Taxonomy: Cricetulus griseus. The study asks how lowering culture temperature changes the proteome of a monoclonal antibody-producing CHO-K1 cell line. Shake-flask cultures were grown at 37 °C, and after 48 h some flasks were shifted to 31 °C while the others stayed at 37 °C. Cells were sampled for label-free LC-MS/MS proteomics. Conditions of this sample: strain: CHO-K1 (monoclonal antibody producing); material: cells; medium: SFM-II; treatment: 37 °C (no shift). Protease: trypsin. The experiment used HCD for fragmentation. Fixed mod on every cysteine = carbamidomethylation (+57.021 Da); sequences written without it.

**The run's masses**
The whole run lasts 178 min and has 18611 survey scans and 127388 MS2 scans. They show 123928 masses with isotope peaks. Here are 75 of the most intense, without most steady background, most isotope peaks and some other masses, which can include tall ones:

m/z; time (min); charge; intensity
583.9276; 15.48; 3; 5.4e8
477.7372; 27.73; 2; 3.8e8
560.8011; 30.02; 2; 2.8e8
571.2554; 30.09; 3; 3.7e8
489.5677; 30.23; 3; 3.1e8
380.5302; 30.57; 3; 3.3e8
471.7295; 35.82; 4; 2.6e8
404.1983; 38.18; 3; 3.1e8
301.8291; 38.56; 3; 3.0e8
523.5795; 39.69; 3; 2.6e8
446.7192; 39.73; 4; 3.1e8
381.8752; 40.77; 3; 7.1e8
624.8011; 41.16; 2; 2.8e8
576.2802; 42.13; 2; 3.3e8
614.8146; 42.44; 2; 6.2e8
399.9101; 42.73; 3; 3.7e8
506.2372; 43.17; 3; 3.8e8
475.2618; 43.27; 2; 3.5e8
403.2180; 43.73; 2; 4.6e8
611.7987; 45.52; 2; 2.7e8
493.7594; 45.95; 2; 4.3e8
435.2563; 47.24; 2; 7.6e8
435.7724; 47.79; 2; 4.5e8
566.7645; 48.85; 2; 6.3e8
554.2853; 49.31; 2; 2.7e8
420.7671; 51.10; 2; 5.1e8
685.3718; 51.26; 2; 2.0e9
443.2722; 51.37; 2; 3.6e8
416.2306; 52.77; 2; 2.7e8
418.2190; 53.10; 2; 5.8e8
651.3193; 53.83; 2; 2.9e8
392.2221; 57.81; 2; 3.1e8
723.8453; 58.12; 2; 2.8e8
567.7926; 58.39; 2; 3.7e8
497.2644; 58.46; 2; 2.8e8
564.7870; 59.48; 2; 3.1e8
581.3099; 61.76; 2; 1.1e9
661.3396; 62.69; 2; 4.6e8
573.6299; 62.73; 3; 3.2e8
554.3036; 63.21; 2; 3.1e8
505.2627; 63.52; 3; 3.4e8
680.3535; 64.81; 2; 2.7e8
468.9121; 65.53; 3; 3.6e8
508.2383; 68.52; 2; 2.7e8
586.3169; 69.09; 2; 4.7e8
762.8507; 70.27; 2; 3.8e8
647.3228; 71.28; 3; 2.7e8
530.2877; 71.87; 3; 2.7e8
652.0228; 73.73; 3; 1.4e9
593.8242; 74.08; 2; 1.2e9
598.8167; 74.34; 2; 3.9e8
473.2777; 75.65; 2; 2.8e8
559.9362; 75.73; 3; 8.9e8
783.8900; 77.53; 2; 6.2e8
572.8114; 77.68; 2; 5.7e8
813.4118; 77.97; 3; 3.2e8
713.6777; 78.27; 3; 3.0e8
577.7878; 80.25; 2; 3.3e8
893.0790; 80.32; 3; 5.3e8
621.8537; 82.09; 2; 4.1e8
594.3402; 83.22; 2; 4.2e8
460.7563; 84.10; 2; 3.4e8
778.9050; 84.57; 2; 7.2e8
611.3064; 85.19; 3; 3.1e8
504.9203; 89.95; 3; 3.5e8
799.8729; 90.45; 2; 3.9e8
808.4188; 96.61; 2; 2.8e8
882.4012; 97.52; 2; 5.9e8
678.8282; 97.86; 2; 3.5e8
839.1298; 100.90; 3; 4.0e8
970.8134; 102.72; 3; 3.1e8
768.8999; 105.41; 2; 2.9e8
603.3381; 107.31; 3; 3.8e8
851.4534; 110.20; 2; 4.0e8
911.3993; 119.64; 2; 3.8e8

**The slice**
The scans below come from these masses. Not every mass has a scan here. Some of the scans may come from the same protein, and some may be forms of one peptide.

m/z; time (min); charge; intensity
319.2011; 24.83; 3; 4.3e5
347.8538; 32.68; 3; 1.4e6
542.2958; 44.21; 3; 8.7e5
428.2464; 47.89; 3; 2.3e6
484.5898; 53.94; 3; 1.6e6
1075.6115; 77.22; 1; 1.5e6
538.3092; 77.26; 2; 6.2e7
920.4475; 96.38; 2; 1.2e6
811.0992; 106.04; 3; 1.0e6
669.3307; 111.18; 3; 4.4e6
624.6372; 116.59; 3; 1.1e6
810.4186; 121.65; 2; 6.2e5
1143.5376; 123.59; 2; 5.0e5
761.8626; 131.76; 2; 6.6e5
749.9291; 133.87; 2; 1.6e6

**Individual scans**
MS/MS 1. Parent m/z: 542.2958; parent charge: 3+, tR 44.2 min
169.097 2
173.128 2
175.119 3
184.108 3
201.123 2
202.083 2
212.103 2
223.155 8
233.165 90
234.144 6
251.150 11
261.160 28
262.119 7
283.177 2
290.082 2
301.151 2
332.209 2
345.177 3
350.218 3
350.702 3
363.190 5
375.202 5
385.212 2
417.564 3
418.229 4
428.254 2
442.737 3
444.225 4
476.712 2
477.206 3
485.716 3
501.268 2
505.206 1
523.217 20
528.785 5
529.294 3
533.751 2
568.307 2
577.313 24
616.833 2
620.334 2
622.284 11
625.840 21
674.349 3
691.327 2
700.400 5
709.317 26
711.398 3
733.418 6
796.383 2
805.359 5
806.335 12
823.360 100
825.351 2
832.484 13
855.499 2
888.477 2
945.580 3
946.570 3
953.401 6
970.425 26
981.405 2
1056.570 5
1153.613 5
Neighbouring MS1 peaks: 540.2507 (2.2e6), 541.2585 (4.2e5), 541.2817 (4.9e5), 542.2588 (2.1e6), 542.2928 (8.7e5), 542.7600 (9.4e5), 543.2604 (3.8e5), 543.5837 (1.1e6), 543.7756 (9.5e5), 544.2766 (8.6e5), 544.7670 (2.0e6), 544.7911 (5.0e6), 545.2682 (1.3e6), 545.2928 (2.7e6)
First choice: LFNPPPASTPGKPSSK
Estimated probability: 0.99
From: Transmembrane anterior posterior transformation protein 1 (H671_1g2652, A0A061IJS0)
Peaks accounted for: 233.165 [a2+]; 261.160 [b2+]; 577.313 [y12++]; 625.840 [y13++]; 234.144 [y2+]; 375.202 [b3+]; 1056.570 [y11+]; 700.400 [y7+]; 1153.613 [y12+]; 528.785 [y11++]; 418.229 [y4+]; 417.564 [y13+++]; 350.702 [y7++]; 529.294 [y5-NH3+]; 674.349 [y14-NH3++]; 888.477 [y9+]; 568.307 [y12-H2O++]; 283.177 [int(PGK)]; 616.833 [y13-H2O++]
Looks chimeric with: LFNSVCESK/2 at m/z 542.26, with 363.190 [y3+]; 523.217 [y4+]; 622.284 [y5+]; 709.317 [y6+]; 823.360 [y7+]; 970.425 [y8+]

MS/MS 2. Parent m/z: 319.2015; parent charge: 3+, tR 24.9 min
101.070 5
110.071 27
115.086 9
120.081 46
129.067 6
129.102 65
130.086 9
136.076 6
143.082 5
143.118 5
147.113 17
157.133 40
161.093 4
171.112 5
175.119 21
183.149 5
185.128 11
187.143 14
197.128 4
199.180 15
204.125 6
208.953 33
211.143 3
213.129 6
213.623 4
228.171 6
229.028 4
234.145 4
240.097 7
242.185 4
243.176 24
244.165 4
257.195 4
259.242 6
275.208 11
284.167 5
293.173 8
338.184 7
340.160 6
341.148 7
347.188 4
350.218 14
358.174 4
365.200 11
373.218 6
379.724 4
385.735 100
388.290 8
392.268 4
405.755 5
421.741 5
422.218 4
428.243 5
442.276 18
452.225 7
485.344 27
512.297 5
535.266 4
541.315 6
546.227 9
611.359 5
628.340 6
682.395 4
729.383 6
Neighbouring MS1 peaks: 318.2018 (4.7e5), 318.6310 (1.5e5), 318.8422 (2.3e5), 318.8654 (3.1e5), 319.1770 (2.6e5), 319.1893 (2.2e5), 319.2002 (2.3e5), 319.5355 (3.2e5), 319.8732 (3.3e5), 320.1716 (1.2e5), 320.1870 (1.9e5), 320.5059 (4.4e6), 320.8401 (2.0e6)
First choice: QQTIPLKK
Estimated probability: 0.99
From: HAUS augmin-like complex subunit 1 isoform X3 (Haus1, A0A8C2M059)
Peaks accounted for: 129.102 [y1-H2O+]; 485.344 [y4+]; 243.176 [y4++]; 147.113 [y1+]; 275.208 [y2+]; 130.086 [y1-NH3+]; 388.290 [y3+]; 341.148 [b3-NH3+]; 240.097 [b2-NH3+]; 340.160 [b3-H2O+]; 101.070 [a1+]; 405.755 [y7-NH3++]; 358.174 [b3+]; 257.195 [y2-H2O+]

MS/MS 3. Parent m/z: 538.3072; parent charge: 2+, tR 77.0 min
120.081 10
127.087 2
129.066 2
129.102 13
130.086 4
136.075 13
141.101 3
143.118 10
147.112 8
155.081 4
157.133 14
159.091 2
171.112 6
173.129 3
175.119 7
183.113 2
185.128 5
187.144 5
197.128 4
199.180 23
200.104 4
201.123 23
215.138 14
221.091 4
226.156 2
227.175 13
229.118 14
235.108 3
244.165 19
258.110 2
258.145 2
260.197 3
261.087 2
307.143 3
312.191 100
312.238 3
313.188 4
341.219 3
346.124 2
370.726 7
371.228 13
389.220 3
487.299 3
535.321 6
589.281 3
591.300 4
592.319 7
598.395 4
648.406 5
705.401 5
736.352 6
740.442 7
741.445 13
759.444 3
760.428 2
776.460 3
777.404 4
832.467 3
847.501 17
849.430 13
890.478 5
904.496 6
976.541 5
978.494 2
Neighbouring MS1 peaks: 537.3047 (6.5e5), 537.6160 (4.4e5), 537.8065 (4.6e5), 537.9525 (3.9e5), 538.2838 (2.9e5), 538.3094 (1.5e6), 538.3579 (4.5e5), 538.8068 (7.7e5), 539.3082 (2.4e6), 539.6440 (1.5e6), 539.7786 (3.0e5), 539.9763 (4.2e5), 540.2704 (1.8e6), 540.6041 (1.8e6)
First choice: VEAQLFQLK
Estimated probability: 0.99
From: GRIP and coiled-coil domain-containing protein 2 (Gcc2, A0A8C2MZJ5)
Peaks accounted for: 201.123 [a2+]; 847.501 [y7+]; 229.118 [b2+]; 129.102 [y1-H2O+]; 371.228 [y3-NH3+]; 120.081 [imm. F]; 147.112 [y1+]; 535.321 [y4+]; 648.406 [y5+]; 976.541 [y8+]; 313.188 [int(AQL)]; 130.086 [y1-NH3+]; 389.220 [int(QLF)]; 759.444 [y6-NH3+]; 260.197 [y2+]; 776.460 [y6+]

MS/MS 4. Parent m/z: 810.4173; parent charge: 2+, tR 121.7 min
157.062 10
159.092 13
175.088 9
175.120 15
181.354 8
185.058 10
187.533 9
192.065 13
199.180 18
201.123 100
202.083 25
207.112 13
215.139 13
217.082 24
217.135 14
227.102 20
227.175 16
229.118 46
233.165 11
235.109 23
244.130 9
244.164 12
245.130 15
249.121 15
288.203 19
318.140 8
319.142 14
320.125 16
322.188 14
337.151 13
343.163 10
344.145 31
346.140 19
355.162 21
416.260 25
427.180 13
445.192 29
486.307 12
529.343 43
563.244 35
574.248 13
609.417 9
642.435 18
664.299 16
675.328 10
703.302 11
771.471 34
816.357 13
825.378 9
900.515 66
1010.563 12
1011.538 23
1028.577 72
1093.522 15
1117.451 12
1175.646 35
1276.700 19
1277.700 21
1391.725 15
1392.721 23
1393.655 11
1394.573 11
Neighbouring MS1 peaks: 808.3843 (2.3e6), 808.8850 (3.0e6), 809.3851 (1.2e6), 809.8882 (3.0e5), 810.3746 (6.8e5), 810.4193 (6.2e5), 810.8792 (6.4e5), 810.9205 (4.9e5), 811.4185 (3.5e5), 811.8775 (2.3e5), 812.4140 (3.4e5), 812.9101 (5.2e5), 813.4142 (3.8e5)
First choice: DIDTFQEEILQLR
Estimated probability: 0.99
From: GRIP and coiled-coil domain-containing protein 2 (Gcc2, A0A8C2MZJ5)
Peaks accounted for: 201.123 [a2+]; 1028.577 [y8+]; 900.515 [y7+]; 229.118 [b2+]; 529.343 [y4+]; 1175.646 [y9+]; 771.471 [y6+]; 344.145 [b3+]; 445.192 [b4+]; 416.260 [y3+]; 217.082 [int(DT)]; 1011.538 [y8-NH3+]; 1392.721 [y11+ M+1]; 1277.700 [y10+ M+1]; 288.203 [y2+]; 1276.700 [y10+]; 642.435 [y5+]; 199.180 [int(IL-CO)]; 227.175 [int(IL)]; 249.121 [int(TF)]; 1391.725 [y11+]; 175.120 [y1+]; 574.248 [b5-H2O+]; 427.180 [b4-H2O+]; 1010.563 [y8-H2O+]; 703.302 [b6-NH3+]

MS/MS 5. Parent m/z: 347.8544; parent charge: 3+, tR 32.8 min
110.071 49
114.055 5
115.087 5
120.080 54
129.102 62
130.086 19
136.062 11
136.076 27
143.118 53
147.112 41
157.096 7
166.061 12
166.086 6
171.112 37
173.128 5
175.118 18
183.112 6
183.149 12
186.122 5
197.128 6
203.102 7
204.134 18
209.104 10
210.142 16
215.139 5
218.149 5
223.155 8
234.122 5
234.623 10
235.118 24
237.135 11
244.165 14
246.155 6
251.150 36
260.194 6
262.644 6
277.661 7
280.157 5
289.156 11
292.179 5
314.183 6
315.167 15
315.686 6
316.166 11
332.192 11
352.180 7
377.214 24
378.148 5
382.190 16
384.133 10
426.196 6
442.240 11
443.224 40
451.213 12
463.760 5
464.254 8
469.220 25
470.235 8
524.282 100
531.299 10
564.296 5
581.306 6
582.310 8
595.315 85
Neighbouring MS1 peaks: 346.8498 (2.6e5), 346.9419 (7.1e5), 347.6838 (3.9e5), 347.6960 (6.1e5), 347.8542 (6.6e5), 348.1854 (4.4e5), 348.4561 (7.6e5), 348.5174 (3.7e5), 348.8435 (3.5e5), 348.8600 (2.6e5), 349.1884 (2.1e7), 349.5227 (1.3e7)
First choice: LHMSLQQGK
Estimated probability: 0.99
From: BAR/IMD domain-containing adapter protein 2 (BAIAP2, Q60437)
Peaks accounted for: 129.102 [y1-H2O+]; 110.071 [imm. H]; 147.112 [y1+]; 443.224 [y4-NH3+]; 251.150 [b2+]; 469.220 [b4+]; 235.118 [b4++]; 130.086 [y1-NH3+]; 204.134 [y2+]; 382.190 [b3+]; 315.167 [y3-NH3+]; 451.213 [b4-H2O+]; 442.240 [y4-H2O+]; 332.192 [y3+]; 223.155 [a2+]; 582.310 [b5+]; 314.183 [y3-H2O+]; 564.296 [b5-H2O+]; 186.122 [y2-H2O+]

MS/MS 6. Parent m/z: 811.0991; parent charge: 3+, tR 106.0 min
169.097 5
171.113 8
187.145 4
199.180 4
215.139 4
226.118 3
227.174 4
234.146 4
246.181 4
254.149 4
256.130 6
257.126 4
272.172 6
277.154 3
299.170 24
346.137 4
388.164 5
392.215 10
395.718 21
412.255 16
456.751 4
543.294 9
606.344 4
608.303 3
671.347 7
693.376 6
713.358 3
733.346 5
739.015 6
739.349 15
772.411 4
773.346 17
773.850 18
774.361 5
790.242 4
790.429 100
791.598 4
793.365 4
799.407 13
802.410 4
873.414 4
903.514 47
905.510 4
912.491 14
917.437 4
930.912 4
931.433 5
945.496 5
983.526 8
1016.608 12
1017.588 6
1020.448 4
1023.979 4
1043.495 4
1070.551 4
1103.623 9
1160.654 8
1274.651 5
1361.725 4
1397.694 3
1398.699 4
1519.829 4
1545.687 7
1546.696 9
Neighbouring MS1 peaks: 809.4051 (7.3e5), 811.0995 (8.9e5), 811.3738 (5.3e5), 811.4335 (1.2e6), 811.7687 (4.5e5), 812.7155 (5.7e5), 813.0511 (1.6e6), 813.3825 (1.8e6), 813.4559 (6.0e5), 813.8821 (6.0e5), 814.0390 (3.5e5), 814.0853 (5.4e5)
First choice: AVQLMQQIASSNGSILPSTLSASK
Estimated probability: 0.99
From: BAR/IMD domain-containing adapter protein 2 (BAIAP2, Q60437)
Peaks accounted for: 790.429 [y8+]; 903.514 [y9+]; 299.170 [b3+]; 395.718 [y8++]; 412.255 [b4+]; 912.491 [b8+]; 799.407 [b7+]; 1016.608 [y10+]; 392.215 [y4+]; 543.294 [b5+]; 1103.623 [y11+]; 1160.654 [y12+]; 171.113 [b2+]; 983.526 [b9+]; 671.347 [b6+]; 693.376 [y7+]; 388.164 [int(MQQ)]; 346.137 [int(SSNG)]; 1070.551 [b10+]; 1398.699 [b14-H2O+ M+1]; 227.174 [int(IL)]; 606.344 [y6+]; 772.411 [y8-H2O+]; 1361.725 [y14+]; 187.145 [int(TL-CO)]; 257.126 [int(QQ)]; 215.139 [int(TL)]; 234.146 [y2+]; 199.180 [int(IL-CO)]; 1397.694 [b14-H2O+]

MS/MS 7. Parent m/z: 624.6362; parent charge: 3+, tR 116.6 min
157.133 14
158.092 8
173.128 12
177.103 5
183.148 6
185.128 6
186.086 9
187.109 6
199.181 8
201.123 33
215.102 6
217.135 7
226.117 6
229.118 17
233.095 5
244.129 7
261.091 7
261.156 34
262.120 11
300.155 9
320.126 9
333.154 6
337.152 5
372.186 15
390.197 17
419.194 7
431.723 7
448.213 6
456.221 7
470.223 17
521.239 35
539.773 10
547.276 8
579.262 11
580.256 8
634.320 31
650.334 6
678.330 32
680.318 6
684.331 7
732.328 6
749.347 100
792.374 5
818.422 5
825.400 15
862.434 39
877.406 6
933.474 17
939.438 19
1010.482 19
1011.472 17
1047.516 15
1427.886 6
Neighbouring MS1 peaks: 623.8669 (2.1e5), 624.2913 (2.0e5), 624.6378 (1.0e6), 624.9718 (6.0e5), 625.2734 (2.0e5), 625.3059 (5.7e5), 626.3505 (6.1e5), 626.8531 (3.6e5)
First choice: MKGFDVFNALDLMENK
Estimated probability: 0.99
From: Glycylpeptide N-tetradecanoyltransferase (Nmt1, A0A8C2MNF6)
Peaks accounted for: 749.347 [y6+]; 862.434 [y7+]; 521.239 [y4+]; 261.156 [y2+]; 201.123 [int(LD-CO)]; 678.330 [b6+]; 634.320 [y5+]; 1010.482 [b9+]; 939.438 [b8+]; 229.118 [int(LD)]; 390.197 [y3+]; 933.474 [y8+]; 470.223 [b8++]; 825.400 [b7+]; 1047.516 [y9+]; 372.186 [y3-H2O+]; 157.133 [int(AL-CO)]; 262.120 [int(FN)]; 579.262 [b5+]; 186.086 [int(NA)]; 320.126 [int(GFD)]; 300.155 [int(ALD)]; 158.092 [int(NA-CO)]; 419.194 [int(GFDV)]; 261.091 [int(ME)]; 431.723 [y7++]; 244.129 [y2-NH3+]; 185.128 [int(AL)]; 187.109 [int(DV-CO)]; 333.154 [int(FNA)]; 732.328 [y6-NH3+]; 650.334 [a6+]; 215.102 [int(DV)]; 233.095 [int(ME-CO)]

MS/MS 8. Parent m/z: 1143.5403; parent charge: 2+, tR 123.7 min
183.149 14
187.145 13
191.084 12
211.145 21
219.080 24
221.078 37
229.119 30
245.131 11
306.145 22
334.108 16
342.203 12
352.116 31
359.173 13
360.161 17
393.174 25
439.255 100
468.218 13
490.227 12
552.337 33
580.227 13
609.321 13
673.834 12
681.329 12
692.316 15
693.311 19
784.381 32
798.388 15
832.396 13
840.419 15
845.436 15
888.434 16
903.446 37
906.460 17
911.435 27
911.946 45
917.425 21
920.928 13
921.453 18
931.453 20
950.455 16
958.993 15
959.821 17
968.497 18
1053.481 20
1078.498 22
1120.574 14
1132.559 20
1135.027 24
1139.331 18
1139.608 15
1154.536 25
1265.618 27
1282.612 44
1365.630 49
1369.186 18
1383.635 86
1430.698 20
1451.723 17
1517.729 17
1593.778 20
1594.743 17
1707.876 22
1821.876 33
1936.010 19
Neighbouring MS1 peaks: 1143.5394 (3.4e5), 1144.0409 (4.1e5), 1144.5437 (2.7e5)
First choice: AAYSFYNVHTQTPLLDLMSD
Estimated probability: 0.99
From: Glycylpeptide N-tetradecanoyltransferase (Nmt1, A0A8C2MNF6)
Peaks accounted for: 439.255 [int(PLLD)]; 1383.635 [b12+]; 1365.630 [b12-H2O+]; 221.078 [y2+]; 903.446 [y8+]; 1821.876 [b16+]; 552.337 [int(PLLDL)]; 352.116 [y3+]; 911.435 [b16++]; 393.174 [b4+]; 1154.536 [b10+]; 1135.027 [prec-NH3++]; 306.145 [b3+]; 1053.481 [b9+]; 1132.559 [y10+]; 1593.778 [b14+]; 693.311 [y6+]; 360.161 [int(DLM)]; 1451.723 [y13-H2O+]; 334.108 [y3-H2O+]; 692.316 [b12++]; 958.993 [b17-H2O++]; 580.227 [y5+]; 468.218 [int(HTQT)]; 342.203 [int(LLD)]

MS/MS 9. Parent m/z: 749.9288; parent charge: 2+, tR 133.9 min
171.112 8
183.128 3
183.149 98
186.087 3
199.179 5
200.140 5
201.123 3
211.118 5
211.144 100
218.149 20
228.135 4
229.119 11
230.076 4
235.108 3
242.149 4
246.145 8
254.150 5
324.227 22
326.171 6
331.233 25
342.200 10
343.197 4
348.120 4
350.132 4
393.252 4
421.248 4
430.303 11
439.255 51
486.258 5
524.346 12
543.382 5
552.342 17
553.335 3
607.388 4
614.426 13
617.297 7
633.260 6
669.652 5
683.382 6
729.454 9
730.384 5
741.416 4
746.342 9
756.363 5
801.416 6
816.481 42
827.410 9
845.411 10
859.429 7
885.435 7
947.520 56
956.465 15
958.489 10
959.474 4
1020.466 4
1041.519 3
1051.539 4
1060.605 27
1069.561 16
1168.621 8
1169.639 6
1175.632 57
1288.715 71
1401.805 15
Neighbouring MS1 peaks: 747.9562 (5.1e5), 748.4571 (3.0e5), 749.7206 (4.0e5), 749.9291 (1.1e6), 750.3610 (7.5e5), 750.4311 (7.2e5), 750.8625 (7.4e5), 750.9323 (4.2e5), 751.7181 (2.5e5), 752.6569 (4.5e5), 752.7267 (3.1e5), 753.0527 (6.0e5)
First choice: PLLDLMSDALVLAK
Estimated probability: 0.99
From: Glycylpeptide N-tetradecanoyltransferase (Nmt1, A0A8C2MNF6)
Peaks accounted for: 211.144 [b2+]; 183.149 [a2+]; 1288.715 [y12+]; 1175.632 [y11+]; 947.520 [y9+]; 439.255 [b4+]; 816.481 [y8+]; 1060.605 [y10+]; 331.233 [y3+]; 324.227 [b3+]; 218.149 [y2+]; 552.342 [b5+]; 1069.561 [b10+]; 956.465 [b9+]; 1401.805 [y13+]; 614.426 [y6+]; 524.346 [a5+]; 229.119 [int(LD)]; 430.303 [y4+]; 342.200 [int(LLD)]; 729.454 [y7+]; 1168.621 [b11+]; 885.435 [b8+]; 683.382 [b6+]; 543.382 [y5+]; 200.140 [y2-H2O+]; 421.248 [b4-H2O+]; 741.416 [prec-NH3++]; 1051.539 [b10-H2O+]; 201.123 [y2-NH3+]

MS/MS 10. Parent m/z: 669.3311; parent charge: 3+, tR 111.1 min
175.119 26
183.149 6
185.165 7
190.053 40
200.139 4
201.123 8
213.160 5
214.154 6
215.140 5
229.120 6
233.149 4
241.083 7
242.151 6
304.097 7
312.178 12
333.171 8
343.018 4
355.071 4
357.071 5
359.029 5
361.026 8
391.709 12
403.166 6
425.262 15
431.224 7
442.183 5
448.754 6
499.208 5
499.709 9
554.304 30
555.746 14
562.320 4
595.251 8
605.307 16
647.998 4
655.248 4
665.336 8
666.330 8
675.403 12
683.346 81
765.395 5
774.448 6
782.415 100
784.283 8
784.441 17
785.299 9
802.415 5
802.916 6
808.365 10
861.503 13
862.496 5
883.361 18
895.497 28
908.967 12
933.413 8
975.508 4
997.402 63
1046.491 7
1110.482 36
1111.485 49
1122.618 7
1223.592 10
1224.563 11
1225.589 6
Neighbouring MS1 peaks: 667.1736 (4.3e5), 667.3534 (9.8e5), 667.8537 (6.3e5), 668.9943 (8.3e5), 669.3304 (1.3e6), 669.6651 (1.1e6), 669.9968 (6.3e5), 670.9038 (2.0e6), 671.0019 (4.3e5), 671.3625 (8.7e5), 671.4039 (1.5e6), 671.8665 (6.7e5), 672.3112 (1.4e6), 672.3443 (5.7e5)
First choice: (+43.01)-M(+15.99)NVDHEVNLLVEEIHR
Estimated probability: 0.80
From: Costars family protein ABRACL (H671_2g6148, A0A061IF15), if the peptide is right
Peaks accounted for: 782.415 [y6+]; 683.346 [y5+]; 1111.485 [b9+]; 554.304 [y4+]; 895.497 [y7+]; 175.119 [y1+]; 425.262 [y3+]; 391.709 [y6++]; 312.178 [y2+]; 1224.563 [b10+]; 201.123 [int(EV-CO)]; 665.336 [y5-H2O+]; 333.171 [y5-H2O++]; 185.165 [int(LV-CO)]; 1122.618 [y9+]; 229.120 [int(EV)]; 765.395 [y6-NH3+]; 213.160 [int(LV)]; 647.998 [prec-CH4SO+++]

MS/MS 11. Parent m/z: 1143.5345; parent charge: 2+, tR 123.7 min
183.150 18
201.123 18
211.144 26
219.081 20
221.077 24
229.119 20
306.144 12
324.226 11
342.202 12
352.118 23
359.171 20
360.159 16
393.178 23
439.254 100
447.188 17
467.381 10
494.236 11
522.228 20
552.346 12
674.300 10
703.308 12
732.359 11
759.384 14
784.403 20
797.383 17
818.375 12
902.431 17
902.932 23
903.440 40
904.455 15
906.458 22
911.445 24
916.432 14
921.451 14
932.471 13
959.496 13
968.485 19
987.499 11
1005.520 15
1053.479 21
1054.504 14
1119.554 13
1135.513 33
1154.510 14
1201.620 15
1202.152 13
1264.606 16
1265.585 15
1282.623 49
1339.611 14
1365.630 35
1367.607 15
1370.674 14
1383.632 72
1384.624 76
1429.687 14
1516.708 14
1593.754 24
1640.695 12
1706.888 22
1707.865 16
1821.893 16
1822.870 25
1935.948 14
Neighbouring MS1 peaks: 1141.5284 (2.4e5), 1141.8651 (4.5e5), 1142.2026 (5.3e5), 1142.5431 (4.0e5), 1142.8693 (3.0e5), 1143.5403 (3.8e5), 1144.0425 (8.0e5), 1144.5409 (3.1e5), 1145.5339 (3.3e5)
The same precursor as scan 8 and at about the same time. Shared peaks include scan 8's b10+, b12+, b14+, b16+, b16++, y2+, y3+ and y8+.
First choice: AAYSFYNVHTQTPLLDLMSD
Estimated probability: 0.99
From: Glycylpeptide N-tetradecanoyltransferase (Nmt1, A0A8C2MNF6)
Peaks accounted for: 439.254 [int(PLLD)]; 1384.624 [b12+ M+1]; 1383.632 [b12+]; 903.440 [y8+]; 1365.630 [b12-H2O+]; 1593.754 [b14+]; 911.445 [b16++]; 221.077 [y2+]; 393.178 [b4+]; 352.118 [y3+]; 902.932 [b16-NH3++]; 1053.479 [b9+]; 522.228 [b5-H2O+]; 902.431 [b16-H2O++]; 797.383 [b14++]; 447.188 [y4-H2O+]; 1821.893 [b16+]; 360.159 [int(DLM)]; 1154.510 [b10+]; 1370.674 [y12+]; 916.432 [b8+]; 342.202 [int(LLD)]; 703.308 [b6+]; 306.144 [b3+]; 324.226 [int(PLL)]

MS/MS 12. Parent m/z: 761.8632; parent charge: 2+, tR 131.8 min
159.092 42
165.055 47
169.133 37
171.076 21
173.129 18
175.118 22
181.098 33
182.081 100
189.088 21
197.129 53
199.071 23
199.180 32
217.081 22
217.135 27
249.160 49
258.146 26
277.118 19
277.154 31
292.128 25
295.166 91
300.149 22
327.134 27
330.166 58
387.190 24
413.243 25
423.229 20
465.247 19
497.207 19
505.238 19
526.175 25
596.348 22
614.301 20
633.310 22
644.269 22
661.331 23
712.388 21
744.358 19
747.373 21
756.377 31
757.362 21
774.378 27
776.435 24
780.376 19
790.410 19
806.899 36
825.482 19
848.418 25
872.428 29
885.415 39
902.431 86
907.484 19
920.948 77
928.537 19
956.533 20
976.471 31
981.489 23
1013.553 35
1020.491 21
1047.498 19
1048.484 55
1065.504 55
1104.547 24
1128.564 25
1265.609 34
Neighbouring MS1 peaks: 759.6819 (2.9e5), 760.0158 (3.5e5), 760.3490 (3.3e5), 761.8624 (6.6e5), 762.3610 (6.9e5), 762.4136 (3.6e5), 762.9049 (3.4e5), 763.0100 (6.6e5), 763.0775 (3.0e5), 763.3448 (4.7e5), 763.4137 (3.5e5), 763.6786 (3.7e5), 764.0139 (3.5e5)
First choice: FGIGDGNLQYYLY
Estimated probability: 0.99
From: Glycylpeptide N-tetradecanoyltransferase (Nmt1, A0A8C2MNF6)
Peaks accounted for: 182.081 [y1+]; 295.166 [y2+]; 902.431 [b9+]; 1048.484 [b10-NH3+]; 1065.504 [b10+]; 885.415 [b9-NH3+]; 756.377 [b8-H2O+]; 277.154 [y2-H2O+]; 976.471 [y7+]; 774.378 [b8+]; 644.269 [b7-NH3+]; 757.362 [b8-NH3+]; 1047.498 [b10-H2O+]

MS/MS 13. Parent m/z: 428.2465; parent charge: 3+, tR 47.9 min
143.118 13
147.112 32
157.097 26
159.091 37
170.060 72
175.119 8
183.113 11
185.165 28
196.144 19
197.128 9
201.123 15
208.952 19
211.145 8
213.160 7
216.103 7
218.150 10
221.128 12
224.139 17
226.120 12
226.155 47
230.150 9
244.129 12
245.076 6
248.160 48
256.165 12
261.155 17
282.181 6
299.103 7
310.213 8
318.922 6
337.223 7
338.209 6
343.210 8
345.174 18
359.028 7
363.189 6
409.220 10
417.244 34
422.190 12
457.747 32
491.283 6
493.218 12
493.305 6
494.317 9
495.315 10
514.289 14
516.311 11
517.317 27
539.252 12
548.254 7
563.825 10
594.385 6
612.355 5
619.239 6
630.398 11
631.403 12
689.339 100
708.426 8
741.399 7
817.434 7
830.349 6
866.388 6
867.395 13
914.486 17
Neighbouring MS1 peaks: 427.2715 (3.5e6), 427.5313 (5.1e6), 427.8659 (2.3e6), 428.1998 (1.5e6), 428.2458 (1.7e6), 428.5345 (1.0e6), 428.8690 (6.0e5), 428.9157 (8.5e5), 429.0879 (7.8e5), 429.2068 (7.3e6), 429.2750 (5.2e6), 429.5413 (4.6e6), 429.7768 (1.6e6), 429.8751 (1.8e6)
First choice: GVVLPKPVGTCR
Estimated probability: 0.99
From: Glycylpeptide N-tetradecanoyltransferase (Nmt1, A0A8C2MNF6)
Peaks accounted for: 689.339 [y6+]; 457.747 [y8++]; 157.097 [b2+]; 345.174 [y6++]; 914.486 [y8+]; 514.289 [y9++]; 256.165 [b3+]; 493.218 [y4+]; 409.220 [y7++]; 563.825 [y10++]; 175.119 [y1+]; 310.213 [int(VLP)]; 817.434 [y7+]; 337.223 [b7-H2O++]

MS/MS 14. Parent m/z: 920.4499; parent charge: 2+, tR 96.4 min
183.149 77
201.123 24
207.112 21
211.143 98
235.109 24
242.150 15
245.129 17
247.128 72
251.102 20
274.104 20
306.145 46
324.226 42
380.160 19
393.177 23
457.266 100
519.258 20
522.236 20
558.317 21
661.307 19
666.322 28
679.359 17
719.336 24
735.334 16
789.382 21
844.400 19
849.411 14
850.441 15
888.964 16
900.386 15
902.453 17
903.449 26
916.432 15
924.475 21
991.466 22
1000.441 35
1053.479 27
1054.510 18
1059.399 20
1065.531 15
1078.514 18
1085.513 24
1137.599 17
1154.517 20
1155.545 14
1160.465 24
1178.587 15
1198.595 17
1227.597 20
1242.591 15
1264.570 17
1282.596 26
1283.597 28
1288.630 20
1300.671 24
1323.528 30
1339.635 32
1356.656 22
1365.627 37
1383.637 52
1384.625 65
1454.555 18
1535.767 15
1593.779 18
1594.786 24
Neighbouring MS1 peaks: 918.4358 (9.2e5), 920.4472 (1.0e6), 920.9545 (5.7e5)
Against scan 11, this peptide measures about 446.17 Da lighter. Recurring here: that scan's b3+, b4+, b8+, b9+, b10+, b12+ and b14+. Moved by the same mass: scan 11's y8+ to 457.266 (y4+ here).
First choice: AAYSFYNVHTQTPLLD
Estimated probability: 0.99
From: Glycylpeptide N-tetradecanoyltransferase (Nmt1, A0A8C2MNF6)
Peaks accounted for: 457.266 [y4+]; 247.128 [y2+]; 1383.637 [b12+]; 306.145 [b3+]; 324.226 [int(PLL)]; 1365.627 [b12-H2O+]; 1283.597 [b11+ M+1]; 1053.479 [b9+]; 1282.596 [b11+]; 1594.786 [b14+ M+1]; 1300.671 [y11+]; 393.177 [b4+]; 924.475 [y8+]; 558.317 [y5+]; 1154.517 [b10+]; 522.236 [b5-H2O+]; 1593.779 [b14+]; 1264.570 [b11-H2O+]; 1137.599 [y10+]; 916.432 [b8+]; 849.411 [y14++]

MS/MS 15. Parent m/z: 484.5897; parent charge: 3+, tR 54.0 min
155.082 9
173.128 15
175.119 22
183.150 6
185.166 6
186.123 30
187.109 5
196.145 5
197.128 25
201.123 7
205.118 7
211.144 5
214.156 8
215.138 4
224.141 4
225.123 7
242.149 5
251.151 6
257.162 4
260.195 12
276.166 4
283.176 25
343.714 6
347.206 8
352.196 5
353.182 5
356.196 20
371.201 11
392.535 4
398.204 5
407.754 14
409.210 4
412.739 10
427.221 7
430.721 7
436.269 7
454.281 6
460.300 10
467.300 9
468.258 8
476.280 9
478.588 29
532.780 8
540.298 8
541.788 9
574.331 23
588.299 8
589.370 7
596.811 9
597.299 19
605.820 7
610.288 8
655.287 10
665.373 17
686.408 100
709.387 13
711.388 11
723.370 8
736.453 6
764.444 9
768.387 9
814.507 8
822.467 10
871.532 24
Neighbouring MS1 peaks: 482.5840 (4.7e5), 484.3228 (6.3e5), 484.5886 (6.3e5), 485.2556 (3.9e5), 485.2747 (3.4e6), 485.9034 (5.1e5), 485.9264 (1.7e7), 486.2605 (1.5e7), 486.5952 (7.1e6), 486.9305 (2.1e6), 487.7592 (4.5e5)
First choice: QLQEEIHNITAR
Estimated probability: 0.99
From: GRIP and coiled-coil domain-containing protein 2 (Gcc2, A0A8C2MZJ5)
Peaks accounted for: 478.588 [prec-H2O+++]; 574.331 [y5+]; 175.119 [y1+]; 356.196 [y6++]; 597.299 [y10-NH3++]; 711.388 [y6+]; 412.739 [y7++]; 541.788 [y9++]; 596.811 [y10-H2O++]; 347.206 [y3+]; 723.370 [b6-H2O+]; 214.156 [a2+]; 610.288 [b5-H2O+]; 468.258 [y8-H2O++]; 532.780 [y9-H2O++]; 225.123 [b2-NH3+]; 605.820 [y10++]; 430.721 [b7-H2O++]; 242.149 [b2+]; 353.182 [b3-NH3+]; 352.196 [b3-H2O+]; 224.141 [b2-H2O+]

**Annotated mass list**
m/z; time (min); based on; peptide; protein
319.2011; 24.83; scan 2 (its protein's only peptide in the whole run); QQTIPLKK; Haus1 (rests on one peptide)
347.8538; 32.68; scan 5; LHMSLQQGK; BAIAP2
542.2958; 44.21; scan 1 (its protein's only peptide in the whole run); LFNPPPASTPGKPSSK; Transmembrane anterior posterior transformation protein 1 (A0A061IJS0) (rests on one peptide)
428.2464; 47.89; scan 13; GVVLPKPVGTCR; Nmt1
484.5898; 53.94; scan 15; QLQEEIHNITAR; Gcc2
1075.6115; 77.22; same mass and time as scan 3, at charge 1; VEAQLFQLK; Gcc2
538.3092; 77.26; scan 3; VEAQLFQLK; Gcc2
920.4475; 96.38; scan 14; AAYSFYNVHTQTPLLD; Nmt1
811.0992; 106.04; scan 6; AVQLMQQIASSNGSILPSTLSASK; BAIAP2
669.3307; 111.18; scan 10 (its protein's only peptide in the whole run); (+43.01)-M(+15.99)NVDHEVNLLVEEIHR (uncertain); Costars family protein ABRACL (A0A061IF15), if the peptide is right (rests on one peptide)
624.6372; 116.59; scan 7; MKGFDVFNALDLMENK; Nmt1
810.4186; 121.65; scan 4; DIDTFQEEILQLR; Gcc2
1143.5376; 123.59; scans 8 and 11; AAYSFYNVHTQTPLLDLMSD; Nmt1
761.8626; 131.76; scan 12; FGIGDGNLQYYLY; Nmt1
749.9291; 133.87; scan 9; PLLDLMSDALVLAK; Nmt1

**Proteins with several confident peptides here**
- Scans 3, 4 and 15: 3 peptides of GRIP and coiled-coil domain-containing protein 2 (Gcc2, A0A8C2MZJ5). These scans cover residues 189-200, 240-252 and 1468-1476 of its 1689 residues.
- Scans 5 and 6: 2 peptides of BAR/IMD domain-containing adapter protein 2 (BAIAP2, Q60437). These scans cover residues 240-263 and 444-452 of its 521 residues.
- Scans 7, 8, 9, 11, 12, 13 and 14: 6 peptides of Glycylpeptide N-tetradecanoyltransferase (Nmt1, A0A8C2MNF6). These scans cover residues 283-294, 417-458 and 466-478 of its 495 residues.